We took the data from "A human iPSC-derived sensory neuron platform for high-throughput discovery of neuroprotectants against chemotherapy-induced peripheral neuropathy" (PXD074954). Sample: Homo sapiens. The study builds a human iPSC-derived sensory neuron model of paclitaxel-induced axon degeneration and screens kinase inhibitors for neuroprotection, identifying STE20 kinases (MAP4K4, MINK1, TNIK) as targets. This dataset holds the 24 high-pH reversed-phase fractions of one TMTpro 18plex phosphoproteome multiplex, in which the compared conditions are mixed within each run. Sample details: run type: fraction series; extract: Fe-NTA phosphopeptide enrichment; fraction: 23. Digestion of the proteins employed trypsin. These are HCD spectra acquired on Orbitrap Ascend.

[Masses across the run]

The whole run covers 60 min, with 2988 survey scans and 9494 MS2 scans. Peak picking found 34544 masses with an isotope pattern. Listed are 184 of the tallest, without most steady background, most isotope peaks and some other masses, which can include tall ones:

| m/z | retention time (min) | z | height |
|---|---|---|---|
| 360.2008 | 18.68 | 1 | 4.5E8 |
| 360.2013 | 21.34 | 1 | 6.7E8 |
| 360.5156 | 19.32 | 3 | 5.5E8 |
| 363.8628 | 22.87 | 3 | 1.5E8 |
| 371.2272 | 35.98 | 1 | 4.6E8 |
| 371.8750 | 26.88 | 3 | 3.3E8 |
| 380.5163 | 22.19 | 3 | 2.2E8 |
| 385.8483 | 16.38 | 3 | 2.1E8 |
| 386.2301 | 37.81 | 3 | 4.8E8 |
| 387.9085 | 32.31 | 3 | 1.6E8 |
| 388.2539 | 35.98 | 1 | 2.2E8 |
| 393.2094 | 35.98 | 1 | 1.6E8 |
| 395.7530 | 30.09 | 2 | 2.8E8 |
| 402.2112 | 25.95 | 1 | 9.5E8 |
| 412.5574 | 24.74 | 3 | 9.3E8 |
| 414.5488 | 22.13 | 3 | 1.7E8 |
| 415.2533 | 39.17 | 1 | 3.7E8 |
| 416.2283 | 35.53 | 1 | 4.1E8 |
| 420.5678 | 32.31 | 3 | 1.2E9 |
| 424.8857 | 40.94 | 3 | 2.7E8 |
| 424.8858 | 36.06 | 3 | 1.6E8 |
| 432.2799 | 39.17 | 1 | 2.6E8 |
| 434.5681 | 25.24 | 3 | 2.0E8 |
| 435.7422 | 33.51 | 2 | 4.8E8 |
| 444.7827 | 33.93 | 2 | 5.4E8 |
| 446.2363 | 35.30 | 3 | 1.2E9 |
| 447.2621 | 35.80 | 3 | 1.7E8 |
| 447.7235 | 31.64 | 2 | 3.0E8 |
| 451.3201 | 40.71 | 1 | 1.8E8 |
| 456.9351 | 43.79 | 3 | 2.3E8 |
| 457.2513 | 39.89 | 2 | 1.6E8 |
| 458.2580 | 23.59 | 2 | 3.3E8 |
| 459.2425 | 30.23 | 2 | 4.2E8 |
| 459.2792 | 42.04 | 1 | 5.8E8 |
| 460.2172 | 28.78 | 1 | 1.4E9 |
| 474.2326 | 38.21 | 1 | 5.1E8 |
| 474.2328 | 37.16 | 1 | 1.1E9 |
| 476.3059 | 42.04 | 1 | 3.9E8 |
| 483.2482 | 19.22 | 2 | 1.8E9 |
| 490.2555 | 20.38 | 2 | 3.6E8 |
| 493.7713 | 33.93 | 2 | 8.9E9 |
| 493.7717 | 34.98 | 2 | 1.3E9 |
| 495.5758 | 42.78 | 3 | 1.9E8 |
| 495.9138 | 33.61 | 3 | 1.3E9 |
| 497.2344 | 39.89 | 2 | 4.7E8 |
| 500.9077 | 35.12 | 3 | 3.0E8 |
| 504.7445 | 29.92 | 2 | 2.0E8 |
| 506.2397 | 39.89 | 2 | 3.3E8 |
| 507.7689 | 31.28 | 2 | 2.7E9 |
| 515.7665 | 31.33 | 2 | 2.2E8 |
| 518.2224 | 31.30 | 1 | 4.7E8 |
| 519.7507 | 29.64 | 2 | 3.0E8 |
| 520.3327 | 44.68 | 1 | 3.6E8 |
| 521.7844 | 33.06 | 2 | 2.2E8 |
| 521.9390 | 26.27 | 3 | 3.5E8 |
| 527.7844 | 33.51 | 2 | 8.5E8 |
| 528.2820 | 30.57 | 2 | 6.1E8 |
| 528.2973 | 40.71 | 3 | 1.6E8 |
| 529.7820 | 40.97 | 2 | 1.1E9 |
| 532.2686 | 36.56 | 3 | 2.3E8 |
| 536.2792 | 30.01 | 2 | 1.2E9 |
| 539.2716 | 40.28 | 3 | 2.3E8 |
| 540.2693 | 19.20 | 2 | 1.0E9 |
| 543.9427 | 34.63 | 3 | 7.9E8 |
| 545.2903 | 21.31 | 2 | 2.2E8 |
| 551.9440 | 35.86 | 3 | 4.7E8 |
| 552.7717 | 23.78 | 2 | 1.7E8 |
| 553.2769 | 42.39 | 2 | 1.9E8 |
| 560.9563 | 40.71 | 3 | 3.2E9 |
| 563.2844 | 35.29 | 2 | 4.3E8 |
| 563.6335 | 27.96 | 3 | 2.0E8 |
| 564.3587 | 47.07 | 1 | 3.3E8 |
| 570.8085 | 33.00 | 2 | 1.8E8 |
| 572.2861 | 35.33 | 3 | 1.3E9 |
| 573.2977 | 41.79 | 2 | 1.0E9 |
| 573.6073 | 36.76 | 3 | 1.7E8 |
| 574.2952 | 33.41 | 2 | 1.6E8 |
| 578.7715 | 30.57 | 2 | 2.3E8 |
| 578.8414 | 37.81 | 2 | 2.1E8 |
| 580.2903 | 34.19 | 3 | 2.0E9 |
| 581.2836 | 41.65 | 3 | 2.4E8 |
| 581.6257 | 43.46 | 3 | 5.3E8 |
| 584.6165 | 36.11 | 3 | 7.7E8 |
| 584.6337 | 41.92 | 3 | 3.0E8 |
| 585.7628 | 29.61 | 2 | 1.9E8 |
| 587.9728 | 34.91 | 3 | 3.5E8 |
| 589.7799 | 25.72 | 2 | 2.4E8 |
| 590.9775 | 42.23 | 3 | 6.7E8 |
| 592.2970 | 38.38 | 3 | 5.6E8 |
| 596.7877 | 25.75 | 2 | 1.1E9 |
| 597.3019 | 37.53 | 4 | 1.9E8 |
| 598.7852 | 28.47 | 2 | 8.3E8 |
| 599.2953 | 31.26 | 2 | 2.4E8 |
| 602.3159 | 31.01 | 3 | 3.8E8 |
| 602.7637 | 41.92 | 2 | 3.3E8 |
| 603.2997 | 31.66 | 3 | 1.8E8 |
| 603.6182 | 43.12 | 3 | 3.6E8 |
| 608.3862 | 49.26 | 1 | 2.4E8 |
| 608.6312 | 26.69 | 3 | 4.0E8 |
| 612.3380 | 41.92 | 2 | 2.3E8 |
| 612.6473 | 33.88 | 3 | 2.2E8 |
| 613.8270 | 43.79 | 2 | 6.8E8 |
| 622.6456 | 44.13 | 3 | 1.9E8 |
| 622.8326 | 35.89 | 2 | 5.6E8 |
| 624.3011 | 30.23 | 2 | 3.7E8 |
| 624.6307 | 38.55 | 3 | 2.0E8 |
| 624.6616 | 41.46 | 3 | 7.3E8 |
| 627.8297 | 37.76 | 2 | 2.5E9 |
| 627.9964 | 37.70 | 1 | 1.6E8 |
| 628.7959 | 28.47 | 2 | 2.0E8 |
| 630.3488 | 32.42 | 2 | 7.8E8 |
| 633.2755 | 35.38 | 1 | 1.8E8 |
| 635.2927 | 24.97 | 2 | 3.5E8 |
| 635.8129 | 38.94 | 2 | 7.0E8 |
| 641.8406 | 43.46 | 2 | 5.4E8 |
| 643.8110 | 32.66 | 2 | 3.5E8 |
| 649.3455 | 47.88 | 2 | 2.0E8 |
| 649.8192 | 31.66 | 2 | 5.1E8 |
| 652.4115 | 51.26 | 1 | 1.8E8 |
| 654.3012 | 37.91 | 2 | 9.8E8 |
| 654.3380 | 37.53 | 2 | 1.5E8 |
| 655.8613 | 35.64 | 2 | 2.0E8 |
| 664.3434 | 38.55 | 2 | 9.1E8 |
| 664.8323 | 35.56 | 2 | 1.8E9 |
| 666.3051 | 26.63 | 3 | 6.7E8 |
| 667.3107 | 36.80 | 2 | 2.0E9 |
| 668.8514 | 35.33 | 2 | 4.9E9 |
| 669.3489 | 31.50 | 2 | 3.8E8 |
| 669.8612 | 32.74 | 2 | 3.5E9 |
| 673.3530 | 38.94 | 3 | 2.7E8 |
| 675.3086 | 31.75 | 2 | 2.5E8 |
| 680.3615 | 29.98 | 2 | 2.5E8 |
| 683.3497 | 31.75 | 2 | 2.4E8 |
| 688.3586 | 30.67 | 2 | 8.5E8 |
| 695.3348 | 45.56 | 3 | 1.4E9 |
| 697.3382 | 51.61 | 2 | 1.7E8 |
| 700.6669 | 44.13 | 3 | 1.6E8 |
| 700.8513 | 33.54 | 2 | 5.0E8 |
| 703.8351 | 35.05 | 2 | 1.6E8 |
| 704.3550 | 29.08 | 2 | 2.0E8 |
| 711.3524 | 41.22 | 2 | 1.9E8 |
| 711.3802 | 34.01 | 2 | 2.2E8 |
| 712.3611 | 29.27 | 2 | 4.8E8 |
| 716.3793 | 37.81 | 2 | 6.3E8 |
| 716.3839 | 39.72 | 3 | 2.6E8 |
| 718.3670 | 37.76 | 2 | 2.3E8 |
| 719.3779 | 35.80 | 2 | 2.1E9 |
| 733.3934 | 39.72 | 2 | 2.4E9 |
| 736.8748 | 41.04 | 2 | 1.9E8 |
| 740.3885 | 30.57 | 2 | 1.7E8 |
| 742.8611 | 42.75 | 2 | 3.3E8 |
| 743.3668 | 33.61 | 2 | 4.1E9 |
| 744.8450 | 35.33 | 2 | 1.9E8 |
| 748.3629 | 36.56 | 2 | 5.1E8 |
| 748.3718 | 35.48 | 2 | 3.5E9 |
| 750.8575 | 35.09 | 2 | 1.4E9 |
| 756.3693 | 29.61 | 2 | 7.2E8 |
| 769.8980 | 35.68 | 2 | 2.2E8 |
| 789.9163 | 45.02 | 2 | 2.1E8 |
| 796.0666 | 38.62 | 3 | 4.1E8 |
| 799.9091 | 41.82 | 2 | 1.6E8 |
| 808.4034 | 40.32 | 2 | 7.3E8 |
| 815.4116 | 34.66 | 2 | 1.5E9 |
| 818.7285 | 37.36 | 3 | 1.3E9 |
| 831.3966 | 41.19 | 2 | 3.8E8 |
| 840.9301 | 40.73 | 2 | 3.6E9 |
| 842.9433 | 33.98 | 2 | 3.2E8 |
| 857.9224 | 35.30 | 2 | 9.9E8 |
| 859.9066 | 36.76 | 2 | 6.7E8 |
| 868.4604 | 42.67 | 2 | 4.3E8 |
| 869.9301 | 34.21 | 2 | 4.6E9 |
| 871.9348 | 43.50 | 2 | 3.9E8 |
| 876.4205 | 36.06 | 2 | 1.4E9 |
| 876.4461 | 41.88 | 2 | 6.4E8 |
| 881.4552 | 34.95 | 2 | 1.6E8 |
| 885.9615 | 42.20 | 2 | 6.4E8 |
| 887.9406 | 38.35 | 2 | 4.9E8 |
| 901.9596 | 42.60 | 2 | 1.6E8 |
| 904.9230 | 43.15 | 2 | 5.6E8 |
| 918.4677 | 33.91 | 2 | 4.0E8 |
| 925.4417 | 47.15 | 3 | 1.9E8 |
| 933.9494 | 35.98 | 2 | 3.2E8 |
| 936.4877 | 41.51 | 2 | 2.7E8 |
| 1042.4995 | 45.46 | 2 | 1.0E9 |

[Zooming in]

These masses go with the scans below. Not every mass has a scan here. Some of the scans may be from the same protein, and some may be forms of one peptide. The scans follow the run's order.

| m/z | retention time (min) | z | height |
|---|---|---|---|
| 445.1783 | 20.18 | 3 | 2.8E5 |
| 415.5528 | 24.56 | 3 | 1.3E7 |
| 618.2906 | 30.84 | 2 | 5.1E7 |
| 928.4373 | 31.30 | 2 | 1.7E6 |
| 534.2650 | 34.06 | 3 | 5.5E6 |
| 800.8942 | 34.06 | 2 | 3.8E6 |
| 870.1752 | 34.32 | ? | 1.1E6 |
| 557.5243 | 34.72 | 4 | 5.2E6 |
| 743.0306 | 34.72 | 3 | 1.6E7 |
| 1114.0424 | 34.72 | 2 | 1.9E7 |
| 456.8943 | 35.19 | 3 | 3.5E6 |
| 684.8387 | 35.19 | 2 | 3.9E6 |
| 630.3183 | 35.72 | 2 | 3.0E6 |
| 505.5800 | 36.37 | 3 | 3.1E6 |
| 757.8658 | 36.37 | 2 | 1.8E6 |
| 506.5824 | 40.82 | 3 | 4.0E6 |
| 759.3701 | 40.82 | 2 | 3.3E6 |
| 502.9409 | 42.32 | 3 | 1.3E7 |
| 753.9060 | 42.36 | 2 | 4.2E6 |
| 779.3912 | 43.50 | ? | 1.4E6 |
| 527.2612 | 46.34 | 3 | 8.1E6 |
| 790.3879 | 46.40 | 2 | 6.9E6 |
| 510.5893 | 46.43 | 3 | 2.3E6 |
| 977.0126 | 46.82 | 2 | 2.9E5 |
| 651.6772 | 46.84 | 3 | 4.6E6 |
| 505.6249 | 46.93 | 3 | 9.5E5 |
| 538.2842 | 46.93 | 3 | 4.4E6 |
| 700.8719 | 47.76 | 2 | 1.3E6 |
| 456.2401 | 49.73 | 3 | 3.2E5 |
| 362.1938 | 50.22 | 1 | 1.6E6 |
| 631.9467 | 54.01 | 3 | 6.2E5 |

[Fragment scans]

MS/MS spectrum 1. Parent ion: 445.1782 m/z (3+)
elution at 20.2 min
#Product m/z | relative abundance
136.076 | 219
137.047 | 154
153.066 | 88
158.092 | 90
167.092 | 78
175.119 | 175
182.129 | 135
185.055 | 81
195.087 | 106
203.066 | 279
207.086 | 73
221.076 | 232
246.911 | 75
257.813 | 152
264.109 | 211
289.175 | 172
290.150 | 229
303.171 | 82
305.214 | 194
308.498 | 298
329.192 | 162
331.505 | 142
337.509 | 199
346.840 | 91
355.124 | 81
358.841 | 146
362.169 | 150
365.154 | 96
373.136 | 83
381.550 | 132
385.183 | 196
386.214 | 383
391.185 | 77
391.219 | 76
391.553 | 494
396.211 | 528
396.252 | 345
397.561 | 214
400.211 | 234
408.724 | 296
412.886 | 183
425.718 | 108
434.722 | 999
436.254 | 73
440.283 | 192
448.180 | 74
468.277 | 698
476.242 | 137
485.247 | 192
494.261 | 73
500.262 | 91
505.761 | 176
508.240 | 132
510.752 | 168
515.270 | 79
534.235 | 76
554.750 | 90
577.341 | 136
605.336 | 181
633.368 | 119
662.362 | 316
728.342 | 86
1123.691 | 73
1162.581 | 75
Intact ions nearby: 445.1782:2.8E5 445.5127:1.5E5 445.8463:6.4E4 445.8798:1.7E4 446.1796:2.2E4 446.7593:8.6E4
Shortlist: {"[TMTpro]-YHGHS[Phospho]M[Oxidation]SD": 0.99}
Protein: Pyruvate dehydrogenase E1 component subunit alpha, somatic form, mitochondrial (PDHA1, P08559) (or a close relative)
Ions assigned: 136.076 [Imm-Y], 203.066 [y2-H2O], 221.076 [y2], 303.171 [b2++], 305.214 [intact tag], 400.211 [b4++], 434.722 [b5-H3PO4++], 440.283 [a1], 468.277 [b1], 508.240 [b6-H3PO4++], 577.341 [a2], 605.336 [b2], 662.362 [b3]

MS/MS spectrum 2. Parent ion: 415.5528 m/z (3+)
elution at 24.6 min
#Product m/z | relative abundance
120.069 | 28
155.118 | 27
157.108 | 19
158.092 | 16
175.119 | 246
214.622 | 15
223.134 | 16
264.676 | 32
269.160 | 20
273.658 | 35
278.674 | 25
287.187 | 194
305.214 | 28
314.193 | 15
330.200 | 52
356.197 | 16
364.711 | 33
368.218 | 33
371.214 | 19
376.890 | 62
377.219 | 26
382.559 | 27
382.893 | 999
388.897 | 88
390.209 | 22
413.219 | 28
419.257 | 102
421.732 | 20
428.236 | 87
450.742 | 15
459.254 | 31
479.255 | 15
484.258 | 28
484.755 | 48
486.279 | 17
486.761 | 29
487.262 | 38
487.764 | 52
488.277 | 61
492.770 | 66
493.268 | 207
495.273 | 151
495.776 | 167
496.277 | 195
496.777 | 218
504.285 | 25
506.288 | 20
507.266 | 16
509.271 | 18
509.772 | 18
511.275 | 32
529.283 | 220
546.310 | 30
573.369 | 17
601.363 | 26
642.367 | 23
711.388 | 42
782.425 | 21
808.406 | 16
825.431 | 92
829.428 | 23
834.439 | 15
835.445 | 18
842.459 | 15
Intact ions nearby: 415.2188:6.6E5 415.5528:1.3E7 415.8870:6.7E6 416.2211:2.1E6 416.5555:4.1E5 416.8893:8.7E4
Shortlist: {"[TMTpro]-NS[Phospho]LTNRR": 0.99}
Protein: Isoform 2 of Teneurin-2 (TENM2, Q9NT68-2) (or a close relative)
Ions assigned: 157.108 [y1-H2O], 158.092 [y1-NH3], 175.119 [y1], 214.622 [y3-NH3++], 223.134 [y3++], 273.658 [y4++], 305.214 [intact tag], 314.193 [y2-NH3], 330.200 [y5++], 364.711 [y6-H3PO4++], 382.893 [parent-H3PO4+++], 419.257 [b1], 428.236 [y3-NH3], 488.277 [b2-H3PO4], 529.283 [y4-NH3], 546.310 [y4], 601.363 [b3-H3PO4], 642.367 [y5-NH3]

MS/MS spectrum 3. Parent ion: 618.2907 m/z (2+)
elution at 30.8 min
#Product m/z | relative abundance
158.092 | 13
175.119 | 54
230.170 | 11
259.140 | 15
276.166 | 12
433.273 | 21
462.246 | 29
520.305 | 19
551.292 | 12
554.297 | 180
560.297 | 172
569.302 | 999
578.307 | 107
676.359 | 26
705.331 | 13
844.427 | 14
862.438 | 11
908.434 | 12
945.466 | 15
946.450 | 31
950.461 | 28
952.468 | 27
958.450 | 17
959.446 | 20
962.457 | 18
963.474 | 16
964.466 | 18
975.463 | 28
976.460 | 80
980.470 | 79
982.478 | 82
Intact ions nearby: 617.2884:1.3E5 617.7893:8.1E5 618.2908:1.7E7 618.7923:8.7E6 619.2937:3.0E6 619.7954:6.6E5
Shortlist: {"[TMTpro]-QSS[Phospho]SWTR": 0.55, "[TMTpro]-QSSS[Phospho]WTR": 0.35}
Protein: Bcl2-associated agonist of cell death (BAD, Q92934)
Ions assigned, taking the likeliest candidate: 158.092 [y1-NH3], 175.119 [y1], 259.140 [y2-NH3], 276.166 [y2], 433.273 [b1], 462.246 [y3], 520.305 [b2], 569.302 [parent-H3PO4++], 676.359 [b4-H3PO4], 705.331 [y6-H3PO4], 862.438 [b5-H3PO4]

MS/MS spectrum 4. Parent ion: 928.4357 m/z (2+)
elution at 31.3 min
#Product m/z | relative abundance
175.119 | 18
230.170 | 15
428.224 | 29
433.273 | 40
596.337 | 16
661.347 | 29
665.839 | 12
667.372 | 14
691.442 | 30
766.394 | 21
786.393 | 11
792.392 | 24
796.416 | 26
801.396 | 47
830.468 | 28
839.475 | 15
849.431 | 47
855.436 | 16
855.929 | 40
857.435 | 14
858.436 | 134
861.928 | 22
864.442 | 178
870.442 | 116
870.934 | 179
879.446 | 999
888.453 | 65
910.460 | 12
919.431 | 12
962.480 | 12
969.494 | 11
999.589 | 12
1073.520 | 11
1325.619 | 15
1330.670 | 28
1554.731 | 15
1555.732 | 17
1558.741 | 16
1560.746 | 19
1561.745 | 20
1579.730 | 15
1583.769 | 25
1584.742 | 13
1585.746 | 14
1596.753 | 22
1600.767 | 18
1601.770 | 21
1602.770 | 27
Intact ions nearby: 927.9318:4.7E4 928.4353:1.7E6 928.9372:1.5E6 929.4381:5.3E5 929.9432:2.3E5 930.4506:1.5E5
Shortlist: {"[TMTpro]-QYAENYTRPSS[Phospho]R": 0.55, "[TMTpro]-QYAENYTRPS[Phospho]SR": 0.40}
Protein: Leucine-rich repeat flightless-interacting protein 2 (LRRFIP2, Q9Y608)
Ions assigned, taking the likeliest candidate: 175.119 [y1], 428.224 [y4-H3PO4], 433.273 [b1], 596.337 [b2], 665.839 [b8++], 667.372 [b3], 792.392 [b11-H3PO4++], 796.416 [b4], 879.446 [parent-H3PO4++], 910.460 [b5], 919.431 [parent-H2O++], 962.480 [y8-H3PO4], 1073.520 [b6], 1325.619 [y11-H3PO4], 1330.670 [b8], 1583.769 [b11-H3PO4]

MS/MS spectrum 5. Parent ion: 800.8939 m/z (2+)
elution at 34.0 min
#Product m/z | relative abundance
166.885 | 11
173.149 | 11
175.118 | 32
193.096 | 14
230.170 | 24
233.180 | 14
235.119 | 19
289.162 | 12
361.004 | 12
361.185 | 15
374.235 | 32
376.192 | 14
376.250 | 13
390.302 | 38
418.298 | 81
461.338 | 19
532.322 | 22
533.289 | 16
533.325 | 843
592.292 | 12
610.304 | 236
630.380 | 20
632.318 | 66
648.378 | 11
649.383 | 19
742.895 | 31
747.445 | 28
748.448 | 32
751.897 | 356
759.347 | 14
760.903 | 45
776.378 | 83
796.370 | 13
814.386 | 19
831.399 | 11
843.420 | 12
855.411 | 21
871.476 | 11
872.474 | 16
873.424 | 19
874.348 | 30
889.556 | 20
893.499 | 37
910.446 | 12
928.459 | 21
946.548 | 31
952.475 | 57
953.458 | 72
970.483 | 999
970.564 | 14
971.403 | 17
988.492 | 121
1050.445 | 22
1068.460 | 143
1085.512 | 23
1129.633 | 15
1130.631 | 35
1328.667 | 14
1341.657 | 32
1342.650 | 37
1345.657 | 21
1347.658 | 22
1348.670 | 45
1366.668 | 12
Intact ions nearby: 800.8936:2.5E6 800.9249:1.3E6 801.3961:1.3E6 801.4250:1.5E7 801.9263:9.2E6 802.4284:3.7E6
Shortlist: {"[TMTpro]-LDPPPS[Phospho]PHSNR": 0.99}
Protein: Arf-GAP with GTPase, ANK repeat and PH domain-containing protein 3 (AGAP3, Q96P47)
Ions assigned: 175.118 [y1], 235.119 [internal PH], 289.162 [y2], 376.192 [y3], 390.302 [a1], 418.298 [b1], 533.325 [b2], 592.292 [y5-H2O], 610.304 [y5], 630.380 [b3], 751.897 [parent-H3PO4++], 776.378 [y7-H3PO4], 873.424 [y8-H3PO4], 874.348 [y7], 893.499 [b6-H3PO4], 970.483 [y9-H3PO4], 971.403 [y8], 1050.445 [y9-H2O], 1068.460 [y9], 1085.512 [y10-H3PO4]

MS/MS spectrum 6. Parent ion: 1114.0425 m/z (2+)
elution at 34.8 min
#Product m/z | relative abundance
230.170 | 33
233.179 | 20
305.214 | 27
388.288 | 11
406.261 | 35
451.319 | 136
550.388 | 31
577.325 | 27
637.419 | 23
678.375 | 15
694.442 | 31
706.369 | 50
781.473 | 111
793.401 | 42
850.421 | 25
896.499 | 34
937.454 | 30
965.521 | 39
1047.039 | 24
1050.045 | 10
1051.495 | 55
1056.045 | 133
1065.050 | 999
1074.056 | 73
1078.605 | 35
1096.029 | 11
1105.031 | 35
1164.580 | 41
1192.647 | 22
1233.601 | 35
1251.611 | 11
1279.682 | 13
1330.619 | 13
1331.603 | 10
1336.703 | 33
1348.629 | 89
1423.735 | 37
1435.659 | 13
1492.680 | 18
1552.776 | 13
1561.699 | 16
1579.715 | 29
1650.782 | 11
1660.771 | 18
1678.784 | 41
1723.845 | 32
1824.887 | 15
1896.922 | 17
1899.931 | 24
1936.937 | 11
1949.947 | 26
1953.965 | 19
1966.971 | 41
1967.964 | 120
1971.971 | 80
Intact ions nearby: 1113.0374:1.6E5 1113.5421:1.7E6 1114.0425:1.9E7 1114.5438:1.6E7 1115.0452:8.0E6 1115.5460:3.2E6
Shortlist: {"[TMTpro]-TGNESGSNLS[Phospho]DSGSVK[TMTpro]": 0.99}
Protein: CAP-Gly domain-containing linker protein 2 (CLIP2, Q9UDT6)
Ions assigned: 305.214 [intact tag], 406.261 [b1], 451.319 [y1], 550.388 [y2], 577.325 [b3], 637.419 [y3], 678.375 [a4], 694.442 [y4], 706.369 [b4], 781.473 [y5], 793.401 [b5], 850.421 [b6], 896.499 [y6], 937.454 [b7], 965.521 [y7-H3PO4], 1051.495 [b8], 1065.050 [parent-H3PO4++], 1078.605 [y8-H3PO4], 1105.031 [parent-H2O++], 1164.580 [b9], 1192.647 [y9-H3PO4], 1233.601 [b10-H3PO4], 1279.682 [y10-H3PO4], 1336.703 [y11-H3PO4], 1348.629 [b11-H3PO4], 1423.735 [y12-H3PO4], 1435.659 [b12-H3PO4], 1492.680 [b13-H3PO4], 1552.776 [y13-H3PO4], 1579.715 [b14-H3PO4], 1678.784 [b15-H3PO4], 1723.845 [y15-H3PO4]

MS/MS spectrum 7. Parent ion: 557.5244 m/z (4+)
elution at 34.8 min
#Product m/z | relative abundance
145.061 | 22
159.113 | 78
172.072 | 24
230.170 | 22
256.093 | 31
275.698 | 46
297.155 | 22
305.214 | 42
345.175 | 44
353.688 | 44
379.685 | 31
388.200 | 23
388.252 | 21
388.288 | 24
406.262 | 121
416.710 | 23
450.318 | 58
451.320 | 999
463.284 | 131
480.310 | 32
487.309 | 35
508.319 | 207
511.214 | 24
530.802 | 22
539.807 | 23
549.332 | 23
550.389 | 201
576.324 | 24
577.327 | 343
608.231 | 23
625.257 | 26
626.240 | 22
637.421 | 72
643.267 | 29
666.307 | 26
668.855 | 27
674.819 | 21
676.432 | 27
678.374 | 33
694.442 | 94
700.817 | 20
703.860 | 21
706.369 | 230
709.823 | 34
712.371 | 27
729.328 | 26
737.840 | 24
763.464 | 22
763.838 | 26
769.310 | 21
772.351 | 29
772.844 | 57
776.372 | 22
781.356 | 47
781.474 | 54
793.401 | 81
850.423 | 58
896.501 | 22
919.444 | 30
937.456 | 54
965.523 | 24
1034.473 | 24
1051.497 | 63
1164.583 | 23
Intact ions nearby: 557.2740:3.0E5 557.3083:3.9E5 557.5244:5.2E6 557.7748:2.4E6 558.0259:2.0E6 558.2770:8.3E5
The same neutral mass as scan 6, at another charge and at about the same time. The peaks in common include scan 6's b8, b9, y1, y2, y3, y4, y5 and y6.
Shortlist: {"[TMTpro]-TGNESGSNLS[Phospho]DSGSVK[TMTpro]": 0.99}
Protein: CAP-Gly domain-containing linker protein 2 (CLIP2, Q9UDT6)
Ions assigned: 145.061 [internal SG], 172.072 [internal GN], 275.698 [y2++], 305.214 [intact tag], 406.262 [b1], 451.320 [y1], 463.284 [b2], 539.807 [y8-H3PO4++], 549.332 [a3], 550.389 [y2], 577.327 [b3], 637.421 [y3], 668.855 [y11-H3PO4++], 676.432 [y4-H2O], 678.374 [a4], 694.442 [y4], 706.369 [b4], 712.371 [y12-H3PO4++], 763.464 [y5-H2O], 776.372 [b5-NH3], 781.474 [y5], 793.401 [b5], 850.423 [b6], 896.501 [y6], 919.444 [b7-H2O], 937.456 [b7], 965.523 [y7-H3PO4], 1034.473 [b8-NH3], 1051.497 [b8], 1164.583 [b9]

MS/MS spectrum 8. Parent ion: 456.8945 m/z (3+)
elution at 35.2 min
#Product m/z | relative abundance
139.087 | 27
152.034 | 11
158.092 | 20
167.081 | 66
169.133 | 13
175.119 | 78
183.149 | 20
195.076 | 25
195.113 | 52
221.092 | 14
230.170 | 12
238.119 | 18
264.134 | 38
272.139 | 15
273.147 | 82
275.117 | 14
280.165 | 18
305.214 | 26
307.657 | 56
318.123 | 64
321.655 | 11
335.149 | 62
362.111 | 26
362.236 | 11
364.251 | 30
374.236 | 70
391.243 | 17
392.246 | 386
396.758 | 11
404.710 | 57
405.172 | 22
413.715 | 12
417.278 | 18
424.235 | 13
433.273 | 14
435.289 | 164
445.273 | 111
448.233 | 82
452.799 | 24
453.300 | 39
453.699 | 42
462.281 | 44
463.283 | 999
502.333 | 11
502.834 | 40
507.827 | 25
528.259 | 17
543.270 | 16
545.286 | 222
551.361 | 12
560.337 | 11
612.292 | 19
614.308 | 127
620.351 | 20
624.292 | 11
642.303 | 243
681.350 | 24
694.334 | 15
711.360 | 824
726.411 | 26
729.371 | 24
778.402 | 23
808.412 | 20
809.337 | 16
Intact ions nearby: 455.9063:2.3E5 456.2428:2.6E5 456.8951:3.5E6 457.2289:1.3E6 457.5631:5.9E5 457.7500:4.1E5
Shortlist: {"[TMTpro]-SAPPS[Phospho]PLC[Carbamidomethyl]R": 0.99}
Protein: PHD finger protein 1 (PHF1, O43189)
Ions assigned: 158.092 [y1-NH3], 175.119 [y1], 195.113 [internal PP], 273.147 [y4++], 305.214 [intact tag], 307.657 [y5-H3PO4++], 318.123 [y2-NH3], 335.149 [y2], 362.111 [internal PPS[Phospho]], 364.251 [a1], 392.246 [b1], 404.710 [y7-H3PO4++], 405.172 [y6++], 424.235 [parent-H3PO4+++], 435.289 [a2], 445.273 [b2-H2O], 448.233 [y3], 453.699 [y7++], 463.283 [b2], 528.259 [y4-NH3], 545.286 [y4], 560.337 [b3], 614.308 [y5-H3PO4], 711.360 [y6-H3PO4], 726.411 [b5-H3PO4], 808.412 [y7-H3PO4], 809.337 [y6]

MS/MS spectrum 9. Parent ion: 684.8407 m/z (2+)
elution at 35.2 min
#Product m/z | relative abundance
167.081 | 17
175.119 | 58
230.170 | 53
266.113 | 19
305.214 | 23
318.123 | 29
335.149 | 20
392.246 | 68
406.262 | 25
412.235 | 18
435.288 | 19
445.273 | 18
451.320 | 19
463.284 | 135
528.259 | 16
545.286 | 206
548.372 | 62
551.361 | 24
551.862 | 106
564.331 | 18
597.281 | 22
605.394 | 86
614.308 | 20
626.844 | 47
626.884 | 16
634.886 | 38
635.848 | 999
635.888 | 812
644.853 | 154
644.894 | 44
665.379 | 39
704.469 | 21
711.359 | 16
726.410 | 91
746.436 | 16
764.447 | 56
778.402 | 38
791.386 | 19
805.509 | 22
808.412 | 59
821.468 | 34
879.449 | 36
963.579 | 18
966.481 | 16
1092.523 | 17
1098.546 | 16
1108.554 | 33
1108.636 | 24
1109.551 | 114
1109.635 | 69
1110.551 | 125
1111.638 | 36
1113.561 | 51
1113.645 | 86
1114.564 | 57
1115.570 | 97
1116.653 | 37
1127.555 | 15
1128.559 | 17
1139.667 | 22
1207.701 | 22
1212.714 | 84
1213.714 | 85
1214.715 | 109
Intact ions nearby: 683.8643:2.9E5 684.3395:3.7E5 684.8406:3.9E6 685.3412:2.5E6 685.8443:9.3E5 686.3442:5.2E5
The same neutral mass as scan 8, at another charge and at about the same time. Recurring here: scan 8's b1, b2, y1, y2 and y4.
Shortlist: {"[TMTpro]-SAPPS[Phospho]PLC[Carbamidomethyl]R": 0.90}
Protein: PHD finger protein 1 (PHF1, O43189)
Ions assigned: 175.119 [y1], 305.214 [intact tag], 318.123 [y2-NH3], 335.149 [y2], 392.246 [b1], 435.288 [a2], 445.273 [b2-H2O], 463.284 [b2], 528.259 [y4-NH3], 545.286 [y4], 614.308 [y5-H3PO4], 635.848 [parent-H3PO4++], 711.359 [y6-H3PO4], 726.410 [b5-H3PO4], 808.412 [y7-H3PO4], 879.449 [y8-H3PO4]

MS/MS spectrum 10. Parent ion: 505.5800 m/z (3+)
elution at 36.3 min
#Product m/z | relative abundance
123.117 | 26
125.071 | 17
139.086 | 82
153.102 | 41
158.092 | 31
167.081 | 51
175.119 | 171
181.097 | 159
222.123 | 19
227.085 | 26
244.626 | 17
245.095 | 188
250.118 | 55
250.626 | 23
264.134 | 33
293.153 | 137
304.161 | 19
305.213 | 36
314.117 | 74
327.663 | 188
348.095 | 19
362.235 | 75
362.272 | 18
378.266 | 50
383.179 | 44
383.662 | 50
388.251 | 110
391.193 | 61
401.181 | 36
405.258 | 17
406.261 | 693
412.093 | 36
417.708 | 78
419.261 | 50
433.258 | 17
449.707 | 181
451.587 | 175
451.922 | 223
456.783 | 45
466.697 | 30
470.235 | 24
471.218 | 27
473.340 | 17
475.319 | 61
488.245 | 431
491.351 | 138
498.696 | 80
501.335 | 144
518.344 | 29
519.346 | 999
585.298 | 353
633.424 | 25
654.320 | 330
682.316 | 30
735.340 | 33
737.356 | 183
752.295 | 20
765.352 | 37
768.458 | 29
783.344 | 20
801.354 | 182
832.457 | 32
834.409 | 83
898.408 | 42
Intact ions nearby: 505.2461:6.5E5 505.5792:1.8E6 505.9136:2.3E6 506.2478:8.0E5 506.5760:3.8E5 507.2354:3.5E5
Shortlist: {"[TMTpro]-TLPM[Oxidation]S[Phospho]PPSER": 0.99}
Protein: Zinc finger and BTB domain-containing protein 5 (ZBTB5, O15062)
Ions assigned: 158.092 [y1-NH3], 175.119 [y1], 244.626 [y4++], 245.095 [internal PM[Oxidation]], 293.153 [y5++], 304.161 [y2], 305.213 [intact tag], 327.663 [y6-H3PO4++], 378.266 [a1], 391.193 [y3], 401.181 [y7-H3PO4++], 406.261 [b1], 412.093 [internal PM[Oxidation]S[Phospho]], 449.707 [y8-H3PO4++], 466.697 [y8-CH4SO++], 470.235 [y4-H2O], 471.218 [y4-NH3], 488.245 [y4], 491.351 [a2], 498.696 [y8++], 501.335 [b2-H2O], 519.346 [b2], 585.298 [y5], 654.320 [y6-H3PO4], 752.295 [y6], 801.354 [y7-H3PO4], 832.457 [b5-H3PO4], 898.408 [y8-H3PO4]

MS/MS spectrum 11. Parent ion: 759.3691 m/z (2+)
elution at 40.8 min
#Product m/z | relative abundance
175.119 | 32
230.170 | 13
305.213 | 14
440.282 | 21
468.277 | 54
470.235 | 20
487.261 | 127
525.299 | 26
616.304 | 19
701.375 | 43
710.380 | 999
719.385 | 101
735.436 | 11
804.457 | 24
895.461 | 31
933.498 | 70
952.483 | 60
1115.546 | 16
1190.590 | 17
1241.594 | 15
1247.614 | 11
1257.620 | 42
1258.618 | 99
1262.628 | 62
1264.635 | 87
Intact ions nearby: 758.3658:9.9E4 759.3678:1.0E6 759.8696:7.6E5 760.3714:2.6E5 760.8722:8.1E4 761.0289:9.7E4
Shortlist: {"[TMTpro]-YGPLS[Phospho]EPGSAR": 0.99}
Protein: WD repeat-containing protein 13 (WDR13, Q9H1Z4)
Ions assigned: 175.119 [y1], 305.213 [intact tag], 440.282 [a1], 468.277 [b1], 470.235 [y5-NH3], 487.261 [y5], 525.299 [b2], 616.304 [y6], 710.380 [parent-H3PO4++], 735.436 [b4], 804.457 [b5-H3PO4], 895.461 [y9-H3PO4], 933.498 [b6-H3PO4], 952.483 [y10-H3PO4]

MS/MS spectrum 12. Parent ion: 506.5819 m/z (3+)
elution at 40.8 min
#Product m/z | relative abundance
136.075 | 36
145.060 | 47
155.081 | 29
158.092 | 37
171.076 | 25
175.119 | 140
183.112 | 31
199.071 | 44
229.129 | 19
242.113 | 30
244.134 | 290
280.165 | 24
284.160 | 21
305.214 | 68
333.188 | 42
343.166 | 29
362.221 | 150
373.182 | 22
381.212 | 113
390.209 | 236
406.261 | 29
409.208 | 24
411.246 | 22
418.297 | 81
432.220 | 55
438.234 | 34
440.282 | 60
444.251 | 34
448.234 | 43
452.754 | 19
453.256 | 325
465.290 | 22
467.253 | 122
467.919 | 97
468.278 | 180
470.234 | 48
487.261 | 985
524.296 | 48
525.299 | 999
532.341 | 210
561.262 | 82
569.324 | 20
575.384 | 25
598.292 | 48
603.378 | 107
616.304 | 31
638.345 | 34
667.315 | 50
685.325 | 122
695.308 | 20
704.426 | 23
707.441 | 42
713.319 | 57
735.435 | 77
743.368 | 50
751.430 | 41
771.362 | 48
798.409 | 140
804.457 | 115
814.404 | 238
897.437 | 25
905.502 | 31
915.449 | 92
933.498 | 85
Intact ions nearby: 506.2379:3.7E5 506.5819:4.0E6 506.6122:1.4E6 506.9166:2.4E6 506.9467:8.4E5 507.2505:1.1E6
The same neutral mass as scan 11, in a different charge state and at about the same time. Recurring here: that scan's b1, b2, b4, y1, y5 and y6.
Shortlist: {"[TMTpro]-YGPLS[Phospho]EPGSAR": 0.99}
Protein: WD repeat-containing protein 13 (WDR13, Q9H1Z4)
Ions assigned: 136.075 [Imm-Y], 145.060 [internal GS], 155.081 [internal GP], 158.092 [y1-NH3], 175.119 [y1], 229.129 [y2-NH3], 242.113 [internal PGS], 244.134 [y5++], 305.214 [intact tag], 333.188 [y3], 343.166 [y7-H3PO4++], 373.182 [y4-NH3], 390.209 [y4], 440.282 [a1], 448.234 [y9-H3PO4++], 468.278 [b1], 470.234 [y5-NH3], 487.261 [y5], 525.299 [b2], 598.292 [y6-H2O], 616.304 [y6], 685.325 [y7-H3PO4], 707.441 [a4], 735.435 [b4], 798.409 [y8-H3PO4], 804.457 [b5-H3PO4], 933.498 [b6-H3PO4]

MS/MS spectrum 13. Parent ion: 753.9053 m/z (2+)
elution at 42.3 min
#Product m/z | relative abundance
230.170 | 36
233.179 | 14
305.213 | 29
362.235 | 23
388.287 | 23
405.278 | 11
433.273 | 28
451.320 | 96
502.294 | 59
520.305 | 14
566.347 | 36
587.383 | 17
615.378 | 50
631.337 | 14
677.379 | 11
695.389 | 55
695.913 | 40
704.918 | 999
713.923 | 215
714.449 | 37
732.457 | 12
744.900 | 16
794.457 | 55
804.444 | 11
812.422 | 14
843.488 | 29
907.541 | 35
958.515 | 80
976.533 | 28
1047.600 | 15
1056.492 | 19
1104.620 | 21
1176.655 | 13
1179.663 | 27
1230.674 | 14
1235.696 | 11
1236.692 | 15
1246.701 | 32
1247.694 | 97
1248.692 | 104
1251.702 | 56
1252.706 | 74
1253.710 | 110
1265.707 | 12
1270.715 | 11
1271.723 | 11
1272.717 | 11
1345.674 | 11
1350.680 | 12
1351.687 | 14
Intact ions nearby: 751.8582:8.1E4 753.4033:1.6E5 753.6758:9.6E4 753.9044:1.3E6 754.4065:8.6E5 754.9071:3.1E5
Shortlist: {"[TMTpro]-GAS[Phospho]IVEDK[TMTpro]": 0.99}
Protein: Glutamate dehydrogenase 1, mitochondrial (GLUD1, P00367) (or a close relative)
Ions assigned: 305.213 [intact tag], 362.235 [b1], 405.278 [a2], 433.273 [b2], 451.320 [y1], 502.294 [b3-H3PO4], 566.347 [y2], 615.378 [b4-H3PO4], 677.379 [y3-H2O], 695.389 [y3], 704.918 [parent-H3PO4++], 714.449 [b5-H3PO4], 744.900 [parent-H2O++], 794.457 [y4], 812.422 [b5], 843.488 [b6-H3PO4], 907.541 [y5], 958.515 [b7-H3PO4], 1047.600 [y7-H3PO4], 1056.492 [b7]

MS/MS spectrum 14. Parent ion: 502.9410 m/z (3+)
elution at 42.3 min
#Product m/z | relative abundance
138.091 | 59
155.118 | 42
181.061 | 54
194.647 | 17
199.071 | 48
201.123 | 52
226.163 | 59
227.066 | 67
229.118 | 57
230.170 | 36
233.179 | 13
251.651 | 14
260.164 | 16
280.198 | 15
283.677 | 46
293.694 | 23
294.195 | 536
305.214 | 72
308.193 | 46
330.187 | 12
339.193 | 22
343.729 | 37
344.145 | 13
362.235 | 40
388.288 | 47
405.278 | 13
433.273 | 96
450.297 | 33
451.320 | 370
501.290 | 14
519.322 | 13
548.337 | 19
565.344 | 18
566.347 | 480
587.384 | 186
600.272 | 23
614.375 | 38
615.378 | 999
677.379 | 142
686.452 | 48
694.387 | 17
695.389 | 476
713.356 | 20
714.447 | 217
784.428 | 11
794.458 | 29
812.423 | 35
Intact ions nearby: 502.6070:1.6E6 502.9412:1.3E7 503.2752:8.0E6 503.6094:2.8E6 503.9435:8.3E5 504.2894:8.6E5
The same neutral mass as scan 13, at another charge and at about the same time. The peaks in common include that scan's b1, b2, b5, y1, y2, y3 and y4.
Shortlist: {"[TMTpro]-GAS[Phospho]IVEDK[TMTpro]": 0.99}
Protein: Glutamate dehydrogenase 1, mitochondrial (GLUD1, P00367) (or a close relative)
Ions assigned: 201.123 [internal VE-CO], 226.163 [y1++], 229.118 [internal VE], 283.677 [y2++], 305.214 [intact tag], 339.193 [y3-H2O++], 344.145 [internal VED], 362.235 [b1], 405.278 [a2], 433.273 [b2], 451.320 [y1], 548.337 [y2-H2O], 566.347 [y2], 600.272 [b3], 615.378 [b4-H3PO4], 677.379 [y3-H2O], 695.389 [y3], 713.356 [b4], 714.447 [b5-H3PO4], 784.428 [a5], 794.458 [y4], 812.423 [b5]

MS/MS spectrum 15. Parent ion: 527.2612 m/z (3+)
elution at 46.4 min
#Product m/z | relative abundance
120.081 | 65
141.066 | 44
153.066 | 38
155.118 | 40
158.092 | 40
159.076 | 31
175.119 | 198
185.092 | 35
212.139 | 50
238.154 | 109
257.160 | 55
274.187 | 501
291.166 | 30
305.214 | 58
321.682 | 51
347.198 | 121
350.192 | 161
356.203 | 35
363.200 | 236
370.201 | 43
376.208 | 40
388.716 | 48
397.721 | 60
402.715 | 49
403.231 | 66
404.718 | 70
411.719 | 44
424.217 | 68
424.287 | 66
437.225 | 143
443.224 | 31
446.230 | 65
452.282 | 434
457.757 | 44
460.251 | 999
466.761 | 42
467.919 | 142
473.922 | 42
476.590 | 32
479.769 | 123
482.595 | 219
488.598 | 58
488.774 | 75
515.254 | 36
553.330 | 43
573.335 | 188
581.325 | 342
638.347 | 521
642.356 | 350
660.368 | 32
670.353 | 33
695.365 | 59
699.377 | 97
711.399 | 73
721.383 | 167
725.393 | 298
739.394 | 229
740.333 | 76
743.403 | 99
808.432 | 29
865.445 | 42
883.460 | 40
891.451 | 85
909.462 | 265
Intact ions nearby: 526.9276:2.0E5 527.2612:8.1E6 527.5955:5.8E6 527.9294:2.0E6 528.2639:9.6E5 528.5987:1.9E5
Shortlist: {"[TMTpro]-FEGTTS[Phospho]LGEVR": 0.95}
Protein: Vacuolar protein sorting-associated protein 26B (VPS26B, Q4G0F5)
Ions assigned: 120.081 [Imm-F], 141.066 [internal GT-H2O], 158.092 [y1-NH3], 159.076 [internal GT], 175.119 [y1], 257.160 [y2-NH3], 274.187 [y2], 305.214 [intact tag], 321.682 [y6-H3PO4++], 403.231 [y3], 424.287 [a1], 443.224 [y4-NH3], 452.282 [b1], 460.251 [y4], 553.330 [a2], 573.335 [y5], 581.325 [b2], 638.347 [b3], 642.356 [y6-H3PO4], 711.399 [a4], 721.383 [b4-H2O], 739.394 [b4], 740.333 [y6], 743.403 [y7-H3PO4], 909.462 [b6-H3PO4]

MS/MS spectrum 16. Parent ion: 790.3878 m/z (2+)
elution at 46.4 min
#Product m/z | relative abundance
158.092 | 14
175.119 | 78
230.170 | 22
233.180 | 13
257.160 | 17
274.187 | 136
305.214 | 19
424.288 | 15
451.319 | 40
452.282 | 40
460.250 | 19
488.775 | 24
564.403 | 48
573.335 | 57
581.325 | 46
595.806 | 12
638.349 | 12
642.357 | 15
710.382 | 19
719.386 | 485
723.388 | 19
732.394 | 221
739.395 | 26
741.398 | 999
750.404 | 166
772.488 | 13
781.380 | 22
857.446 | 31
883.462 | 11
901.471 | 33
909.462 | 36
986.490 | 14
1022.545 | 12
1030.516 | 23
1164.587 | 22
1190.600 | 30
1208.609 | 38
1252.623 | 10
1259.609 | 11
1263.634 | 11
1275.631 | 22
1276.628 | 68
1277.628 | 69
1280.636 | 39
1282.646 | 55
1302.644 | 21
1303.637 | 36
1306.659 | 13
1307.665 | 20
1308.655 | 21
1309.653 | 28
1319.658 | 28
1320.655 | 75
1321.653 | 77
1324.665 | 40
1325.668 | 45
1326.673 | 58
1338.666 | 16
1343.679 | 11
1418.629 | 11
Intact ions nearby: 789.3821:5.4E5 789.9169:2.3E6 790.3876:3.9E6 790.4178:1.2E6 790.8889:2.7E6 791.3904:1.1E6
Same neutral mass as scan 15, at another charge and at about the same time. The peaks in common include scan 15's b1, b2, b3, b4, y1, y2, y4 and y5.
Shortlist: {"[TMTpro]-FEGTTS[Phospho]LGEVR": 0.90, "[TMTpro]-FEGTT[Phospho]SLGEVR": 0.10}
Protein: Vacuolar protein sorting-associated protein 26B (VPS26B, Q4G0F5)
Ions assigned, taking the likeliest candidate: 158.092 [y1-NH3], 175.119 [y1], 257.160 [y2-NH3], 274.187 [y2], 305.214 [intact tag], 424.288 [a1], 452.282 [b1], 460.250 [y4], 573.335 [y5], 581.325 [b2], 638.349 [b3], 642.357 [y6-H3PO4], 739.395 [b4], 741.398 [parent-H3PO4++], 781.380 [parent-H2O++], 901.471 [y9-H3PO4], 909.462 [b6-H3PO4], 1022.545 [b7-H3PO4], 1030.516 [y10-H3PO4], 1208.609 [b9-H3PO4]

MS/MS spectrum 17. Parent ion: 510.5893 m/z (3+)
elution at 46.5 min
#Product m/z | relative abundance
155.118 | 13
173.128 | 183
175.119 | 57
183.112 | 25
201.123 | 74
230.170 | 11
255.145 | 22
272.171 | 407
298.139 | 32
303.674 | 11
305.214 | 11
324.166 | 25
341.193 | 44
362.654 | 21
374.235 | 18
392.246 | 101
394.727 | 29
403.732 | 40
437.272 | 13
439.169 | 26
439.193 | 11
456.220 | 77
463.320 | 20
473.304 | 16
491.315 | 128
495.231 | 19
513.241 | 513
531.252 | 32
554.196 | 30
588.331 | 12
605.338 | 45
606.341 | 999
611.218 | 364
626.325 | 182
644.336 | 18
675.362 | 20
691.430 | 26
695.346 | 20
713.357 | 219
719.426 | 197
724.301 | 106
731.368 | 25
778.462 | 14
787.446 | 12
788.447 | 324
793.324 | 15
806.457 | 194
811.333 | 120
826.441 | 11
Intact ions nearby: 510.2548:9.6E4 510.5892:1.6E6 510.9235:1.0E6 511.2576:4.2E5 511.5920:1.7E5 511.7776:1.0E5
Shortlist: {"[TMTpro]-SVDISLGDS[Phospho]PR": 0.99}
Protein: Pleckstrin homology domain-containing family A member 7 (PLEKHA7, Q6IQ23)
Ions assigned: 173.128 [internal IS-CO], 175.119 [y1], 183.112 [internal IS-H2O], 201.123 [internal IS], 255.145 [y2-NH3], 272.171 [y2], 305.214 [intact tag], 341.193 [y3-H3PO4], 362.654 [y6++], 392.246 [b1], 439.169 [y3], 456.220 [y4-H3PO4], 463.320 [a2], 473.304 [b2-H2O], 491.315 [b2], 513.241 [y5-H3PO4], 554.196 [y4], 588.331 [b3-H2O], 606.341 [b3], 611.218 [y5], 626.325 [y6-H3PO4], 691.430 [a4], 713.357 [y7-H3PO4], 719.426 [b4], 724.301 [y6], 778.462 [a5], 788.447 [b5-H2O], 793.324 [y7-H2O], 806.457 [b5], 811.333 [y7], 826.441 [y8-H3PO4]

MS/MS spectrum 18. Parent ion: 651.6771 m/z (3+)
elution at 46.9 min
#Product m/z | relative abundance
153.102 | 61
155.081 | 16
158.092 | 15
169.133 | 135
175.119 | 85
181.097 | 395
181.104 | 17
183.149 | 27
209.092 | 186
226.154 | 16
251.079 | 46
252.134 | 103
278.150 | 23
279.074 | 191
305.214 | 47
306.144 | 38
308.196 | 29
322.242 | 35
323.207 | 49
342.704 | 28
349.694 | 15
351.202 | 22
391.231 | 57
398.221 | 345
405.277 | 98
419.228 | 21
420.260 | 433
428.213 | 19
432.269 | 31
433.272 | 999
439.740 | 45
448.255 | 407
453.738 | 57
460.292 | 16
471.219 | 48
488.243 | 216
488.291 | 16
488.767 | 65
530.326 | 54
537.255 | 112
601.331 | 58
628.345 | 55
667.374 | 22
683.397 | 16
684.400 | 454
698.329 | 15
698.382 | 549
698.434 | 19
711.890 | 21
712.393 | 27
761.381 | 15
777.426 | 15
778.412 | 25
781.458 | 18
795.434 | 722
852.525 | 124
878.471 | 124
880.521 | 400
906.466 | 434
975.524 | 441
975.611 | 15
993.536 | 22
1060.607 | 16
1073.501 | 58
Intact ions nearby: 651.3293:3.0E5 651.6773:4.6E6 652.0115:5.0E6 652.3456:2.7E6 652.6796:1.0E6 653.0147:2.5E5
Shortlist: {"[TMTpro]-QPPGPVPT[Phospho]PPLPSER": 0.99}
Protein: ARF GTPase-activating protein GIT1 (GIT1, Q9Y2X7)
Ions assigned: 155.081 [internal PG], 158.092 [y1-NH3], 175.119 [y1], 251.079 [internal PT[Phospho]-CO], 252.134 [internal PPG], 279.074 [internal PT[Phospho]], 305.214 [intact tag], 308.196 [internal PPL], 349.694 [y6++], 351.202 [internal PGPV], 398.221 [y7++], 405.277 [a1], 433.272 [b1], 439.740 [y8-H3PO4++], 448.255 [internal PPGPV], 471.219 [y4-NH3], 488.243 [y4], 530.326 [b2], 537.255 [y9++], 601.331 [y5], 667.374 [b4-NH3], 684.400 [b4], 698.382 [y6], 711.890 [y14-H3PO4++], 712.393 [y14-H3PO4++ M+1], 777.426 [y7-H2O], 778.412 [y7-NH3], 781.458 [b5], 795.434 [y7], 852.525 [a6], 878.471 [y8-H3PO4], 880.521 [b6], 975.524 [y9-H3PO4], 1060.607 [b8-H3PO4], 1073.501 [y9]

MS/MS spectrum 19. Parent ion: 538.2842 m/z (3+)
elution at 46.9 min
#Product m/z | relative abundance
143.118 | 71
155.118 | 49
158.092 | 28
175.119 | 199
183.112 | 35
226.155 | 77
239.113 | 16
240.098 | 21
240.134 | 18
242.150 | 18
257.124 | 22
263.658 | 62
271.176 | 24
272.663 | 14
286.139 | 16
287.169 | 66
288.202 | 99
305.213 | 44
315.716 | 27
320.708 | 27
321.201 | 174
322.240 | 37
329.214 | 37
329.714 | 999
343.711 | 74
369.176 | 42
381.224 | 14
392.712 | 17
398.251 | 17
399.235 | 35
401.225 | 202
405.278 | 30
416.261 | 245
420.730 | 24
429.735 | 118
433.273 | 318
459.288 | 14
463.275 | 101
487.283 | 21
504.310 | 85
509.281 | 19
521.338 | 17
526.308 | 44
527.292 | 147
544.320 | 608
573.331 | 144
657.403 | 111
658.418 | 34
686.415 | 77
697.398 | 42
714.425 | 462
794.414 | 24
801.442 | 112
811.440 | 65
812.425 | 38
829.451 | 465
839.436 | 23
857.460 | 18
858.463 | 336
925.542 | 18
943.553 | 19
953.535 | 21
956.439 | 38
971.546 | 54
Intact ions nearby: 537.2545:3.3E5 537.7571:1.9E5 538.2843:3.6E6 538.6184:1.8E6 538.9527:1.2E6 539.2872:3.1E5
Shortlist: {"[TMTpro]-QAS[Phospho]LDGLQQLR": 0.99}
Protein: TBC1 domain family member 25 (TBC1D25, Q3MII6)
Ions assigned: 158.092 [y1-NH3], 175.119 [y1], 242.150 [internal LQ], 257.124 [internal QQ], 271.176 [y2-NH3], 272.663 [y4++], 286.139 [internal LDG], 288.202 [y2], 305.213 [intact tag], 398.251 [y3-H2O], 399.235 [y3-NH3], 405.278 [a1], 416.261 [y3], 433.273 [b1], 487.283 [b2-NH3], 504.310 [b2], 526.308 [y4-H2O], 527.292 [y4-NH3], 544.320 [y4], 573.331 [b3-H3PO4], 657.403 [y5], 686.415 [b4-H3PO4], 697.398 [y6-NH3], 714.425 [y6], 801.442 [b5-H3PO4], 811.440 [y7-H2O], 812.425 [y7-NH3], 829.451 [y7], 858.463 [b6-H3PO4], 956.439 [b6], 971.546 [b7-H3PO4]

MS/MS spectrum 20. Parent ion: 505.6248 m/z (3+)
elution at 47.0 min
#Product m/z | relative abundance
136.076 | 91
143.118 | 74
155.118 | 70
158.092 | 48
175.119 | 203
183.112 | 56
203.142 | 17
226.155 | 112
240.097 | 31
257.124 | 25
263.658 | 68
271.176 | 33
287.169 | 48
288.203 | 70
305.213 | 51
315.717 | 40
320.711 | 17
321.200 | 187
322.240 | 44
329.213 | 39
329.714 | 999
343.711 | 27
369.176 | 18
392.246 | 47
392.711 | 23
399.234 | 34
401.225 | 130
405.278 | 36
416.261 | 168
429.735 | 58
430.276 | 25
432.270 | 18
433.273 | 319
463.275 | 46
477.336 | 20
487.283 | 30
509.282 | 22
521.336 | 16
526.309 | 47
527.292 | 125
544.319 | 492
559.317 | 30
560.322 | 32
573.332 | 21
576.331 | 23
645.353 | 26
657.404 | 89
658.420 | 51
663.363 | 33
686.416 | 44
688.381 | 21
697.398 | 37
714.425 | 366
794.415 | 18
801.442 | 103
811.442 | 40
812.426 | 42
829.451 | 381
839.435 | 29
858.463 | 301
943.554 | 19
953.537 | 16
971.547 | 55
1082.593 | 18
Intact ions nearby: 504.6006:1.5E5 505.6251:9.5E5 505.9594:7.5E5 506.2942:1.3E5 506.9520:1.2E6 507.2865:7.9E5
Relative to scan 19, the neutral mass is about 97.98 Da lighter. Shared peaks include that scan's b1, y1, y2, y3, y4, y5, y6 and y7. Moved by the same mass: scan 19's b6 to 858.463.
Shortlist: {"[TMTpro]-QAS[Dehydrated]LDGLQQLR": 0.90}
Protein: TBC1 domain family member 25 (TBC1D25, Q3MII6)
Ions assigned: 155.118 [internal S[Dehydrated]L-CO], 158.092 [y1-NH3], 175.119 [y1], 183.112 [internal S[Dehydrated]L], 257.124 [internal QQ], 271.176 [y2-NH3], 288.203 [y2], 305.213 [intact tag], 369.176 [internal AS[Dehydrated]LD], 399.234 [y3-NH3], 405.278 [a1], 416.261 [y3], 433.273 [b1], 487.283 [b2-NH3], 526.309 [y4-H2O], 527.292 [y4-NH3], 544.319 [y4], 573.332 [b3], 657.404 [y5], 658.420 [a4], 686.416 [b4], 697.398 [y6-NH3], 714.425 [y6], 801.442 [b5], 811.442 [y7-H2O], 812.426 [y7-NH3], 829.451 [y7], 858.463 [b6], 943.554 [a7], 953.537 [b7-H2O], 971.547 [b7], 1082.593 [y10]

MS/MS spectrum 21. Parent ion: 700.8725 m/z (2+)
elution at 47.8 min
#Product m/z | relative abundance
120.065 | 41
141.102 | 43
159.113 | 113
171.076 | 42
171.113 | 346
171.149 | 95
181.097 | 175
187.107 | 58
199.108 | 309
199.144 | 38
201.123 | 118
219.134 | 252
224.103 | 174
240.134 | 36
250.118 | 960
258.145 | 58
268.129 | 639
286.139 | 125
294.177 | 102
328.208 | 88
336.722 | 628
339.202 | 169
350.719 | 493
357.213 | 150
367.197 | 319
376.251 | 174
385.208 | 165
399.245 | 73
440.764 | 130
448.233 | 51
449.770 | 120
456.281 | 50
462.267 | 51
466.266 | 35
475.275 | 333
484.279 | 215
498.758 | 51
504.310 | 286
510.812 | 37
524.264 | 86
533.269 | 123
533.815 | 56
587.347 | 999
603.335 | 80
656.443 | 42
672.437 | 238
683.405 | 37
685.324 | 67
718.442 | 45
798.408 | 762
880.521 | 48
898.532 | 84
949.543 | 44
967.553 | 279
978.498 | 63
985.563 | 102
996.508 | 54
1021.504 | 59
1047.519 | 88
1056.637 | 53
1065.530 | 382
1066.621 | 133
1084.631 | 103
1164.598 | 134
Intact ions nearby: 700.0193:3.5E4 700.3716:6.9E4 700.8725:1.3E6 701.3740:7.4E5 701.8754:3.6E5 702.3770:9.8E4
Shortlist: {"[TMTpro]-AQT[Phospho]LPTSVVT": 0.99}
Protein: Spectrin beta chain, non-erythrocytic 1 (SPTBN1, Q01082)
Ions assigned: 120.065 [y1], 201.123 [y2-H2O], 219.134 [y2], 268.129 [internal PTS-H2O], 286.139 [internal PTS], 376.251 [b1], 385.208 [internal PTSV], 484.279 [internal PTSVV], 504.310 [b2], 587.347 [b3-H3PO4], 603.335 [y6], 685.324 [b3], 798.408 [b4], 898.532 [b6-H3PO4], 978.498 [b6-H2O], 985.563 [b7-H3PO4], 996.508 [b6], 1065.530 [b7-H2O], 1084.631 [b8-H3PO4], 1164.598 [b8-H2O]

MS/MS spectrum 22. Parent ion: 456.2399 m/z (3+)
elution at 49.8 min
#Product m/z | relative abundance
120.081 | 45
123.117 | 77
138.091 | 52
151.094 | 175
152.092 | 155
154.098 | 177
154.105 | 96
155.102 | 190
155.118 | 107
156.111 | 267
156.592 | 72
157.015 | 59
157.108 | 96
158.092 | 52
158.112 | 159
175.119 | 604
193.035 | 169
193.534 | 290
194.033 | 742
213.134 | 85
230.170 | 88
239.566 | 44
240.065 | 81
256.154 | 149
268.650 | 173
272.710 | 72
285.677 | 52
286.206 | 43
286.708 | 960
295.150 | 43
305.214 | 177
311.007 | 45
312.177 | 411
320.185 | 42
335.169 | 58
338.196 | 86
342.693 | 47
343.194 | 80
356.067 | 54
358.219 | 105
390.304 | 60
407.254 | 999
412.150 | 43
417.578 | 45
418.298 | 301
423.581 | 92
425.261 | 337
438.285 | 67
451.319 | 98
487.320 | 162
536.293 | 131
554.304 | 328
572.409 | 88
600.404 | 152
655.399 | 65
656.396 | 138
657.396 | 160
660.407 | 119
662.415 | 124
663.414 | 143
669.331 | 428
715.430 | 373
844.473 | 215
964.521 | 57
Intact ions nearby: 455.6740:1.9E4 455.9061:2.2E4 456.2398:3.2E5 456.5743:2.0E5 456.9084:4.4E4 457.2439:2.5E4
Shortlist: {"[TMTpro]-LS[Phospho]LDELHR": 0.99}
Protein: Sodium/potassium-transporting ATPase subunit alpha-1 (ATP1A1, P05023)
Ions assigned: 156.592 [y2++], 157.108 [y1-H2O], 158.092 [y1-NH3], 175.119 [y1], 213.134 [y3++], 268.650 [y4-H2O++], 295.150 [y2-NH3], 305.214 [intact tag], 312.177 [y2], 335.169 [y5++], 390.304 [a1], 407.254 [y3-H2O], 418.298 [b1], 423.581 [parent-H3PO4+++], 425.261 [y3], 487.320 [b2-H3PO4], 536.293 [y4-H2O], 554.304 [y4], 600.404 [b3-H3PO4], 669.331 [y5], 715.430 [b4-H3PO4], 844.473 [b5-H3PO4]

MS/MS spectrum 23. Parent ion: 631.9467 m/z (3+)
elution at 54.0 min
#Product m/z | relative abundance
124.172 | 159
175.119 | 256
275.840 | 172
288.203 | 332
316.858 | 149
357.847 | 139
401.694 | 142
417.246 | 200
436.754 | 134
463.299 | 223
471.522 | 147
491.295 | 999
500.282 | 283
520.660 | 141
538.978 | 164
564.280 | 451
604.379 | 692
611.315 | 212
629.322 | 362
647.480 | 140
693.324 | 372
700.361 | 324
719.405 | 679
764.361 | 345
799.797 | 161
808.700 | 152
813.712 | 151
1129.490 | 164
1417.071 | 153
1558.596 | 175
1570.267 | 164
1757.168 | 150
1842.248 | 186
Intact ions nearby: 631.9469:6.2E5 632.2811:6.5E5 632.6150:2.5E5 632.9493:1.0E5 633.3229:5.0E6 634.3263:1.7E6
Shortlist: {"[TMTpro]-WLDES[Phospho]DAEM[Oxidation]ELR": 0.99}
Protein: Very-long-chain (3R)-3-hydroxyacyl-CoA dehydratase 3 (HACD3, Q9P035)
Ions assigned: 175.119 [y1], 288.203 [y2], 417.246 [y3], 463.299 [a1], 491.295 [b1], 500.282 [y4-CH4SO], 564.280 [y4], 604.379 [b2], 629.322 [y5-CH4SO], 693.324 [y5], 700.361 [y6-CH4SO], 719.405 [b3], 764.361 [y6]

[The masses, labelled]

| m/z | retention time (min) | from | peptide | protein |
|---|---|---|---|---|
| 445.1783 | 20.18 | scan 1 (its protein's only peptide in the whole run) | [TMTpro]-YHGHS[Phospho]M[Oxidation]SD | PDHA1 (or a close relative) (rests on one peptide) |
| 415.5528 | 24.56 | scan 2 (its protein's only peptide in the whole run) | [TMTpro]-NS[Phospho]LTNRR | TENM2 (or a close relative) (rests on one peptide) |
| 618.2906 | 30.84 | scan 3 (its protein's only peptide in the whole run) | [TMTpro]-QSS[Phospho]SWTR (site uncertain) | BAD (rests on one peptide) |
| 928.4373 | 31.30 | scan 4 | [TMTpro]-QYAENYTRPSS[Phospho]R (site uncertain) | LRRFIP2 |
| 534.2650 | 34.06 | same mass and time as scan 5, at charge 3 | [TMTpro]-LDPPPS[Phospho]PHSNR | AGAP3 |
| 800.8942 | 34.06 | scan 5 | [TMTpro]-LDPPPS[Phospho]PHSNR | AGAP3 |
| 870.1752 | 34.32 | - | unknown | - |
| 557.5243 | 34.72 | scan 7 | [TMTpro]-TGNESGSNLS[Phospho]DSGSVK[TMTpro] | CLIP2 |
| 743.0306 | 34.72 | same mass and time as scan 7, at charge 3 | [TMTpro]-TGNESGSNLS[Phospho]DSGSVK[TMTpro] | CLIP2 |
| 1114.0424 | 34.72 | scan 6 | [TMTpro]-TGNESGSNLS[Phospho]DSGSVK[TMTpro] | CLIP2 |
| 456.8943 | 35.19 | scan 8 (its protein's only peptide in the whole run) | [TMTpro]-SAPPS[Phospho]PLC[Carbamidomethyl]R | PHF1 (rests on one peptide) |
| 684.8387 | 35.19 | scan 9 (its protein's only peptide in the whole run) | [TMTpro]-SAPPS[Phospho]PLC[Carbamidomethyl]R | PHF1 (rests on one peptide) |
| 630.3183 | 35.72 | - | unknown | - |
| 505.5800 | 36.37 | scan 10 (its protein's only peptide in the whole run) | [TMTpro]-TLPM[Oxidation]S[Phospho]PPSER | ZBTB5 (rests on one peptide) |
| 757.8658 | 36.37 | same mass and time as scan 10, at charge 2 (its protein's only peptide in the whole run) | [TMTpro]-TLPM[Oxidation]S[Phospho]PPSER | ZBTB5 (rests on one peptide) |
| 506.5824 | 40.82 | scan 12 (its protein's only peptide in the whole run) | [TMTpro]-YGPLS[Phospho]EPGSAR | WDR13 (rests on one peptide) |
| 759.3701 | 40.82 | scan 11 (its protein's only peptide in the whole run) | [TMTpro]-YGPLS[Phospho]EPGSAR | WDR13 (rests on one peptide) |
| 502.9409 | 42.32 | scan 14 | [TMTpro]-GAS[Phospho]IVEDK[TMTpro] | GLUD1 (or a close relative) |
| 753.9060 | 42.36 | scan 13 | [TMTpro]-GAS[Phospho]IVEDK[TMTpro] | GLUD1 (or a close relative) |
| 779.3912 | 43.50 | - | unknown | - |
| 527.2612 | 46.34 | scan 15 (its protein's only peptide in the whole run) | [TMTpro]-FEGTTS[Phospho]LGEVR | VPS26B (rests on one peptide) |
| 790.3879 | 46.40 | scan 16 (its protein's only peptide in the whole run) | [TMTpro]-FEGTTS[Phospho]LGEVR (site uncertain) | VPS26B (rests on one peptide) |
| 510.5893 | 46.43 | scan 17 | [TMTpro]-SVDISLGDS[Phospho]PR | PLEKHA7 |
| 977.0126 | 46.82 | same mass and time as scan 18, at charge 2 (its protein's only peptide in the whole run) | [TMTpro]-QPPGPVPT[Phospho]PPLPSER | GIT1 (rests on one peptide) |
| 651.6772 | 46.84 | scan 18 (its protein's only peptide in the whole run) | [TMTpro]-QPPGPVPT[Phospho]PPLPSER | GIT1 (rests on one peptide) |
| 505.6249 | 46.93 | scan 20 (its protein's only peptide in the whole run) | [TMTpro]-QAS[Dehydrated]LDGLQQLR | TBC1D25 (rests on one peptide) |
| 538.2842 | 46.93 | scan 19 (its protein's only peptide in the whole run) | [TMTpro]-QAS[Phospho]LDGLQQLR | TBC1D25 (rests on one peptide) |
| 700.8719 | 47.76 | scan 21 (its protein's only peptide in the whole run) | [TMTpro]-AQT[Phospho]LPTSVVT | SPTBN1 (rests on one peptide) |
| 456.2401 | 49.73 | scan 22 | [TMTpro]-LS[Phospho]LDELHR | ATP1A1 |
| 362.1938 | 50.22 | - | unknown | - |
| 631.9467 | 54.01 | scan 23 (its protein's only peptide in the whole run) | [TMTpro]-WLDES[Phospho]DAEM[Oxidation]ELR | HACD3 (rests on one peptide) |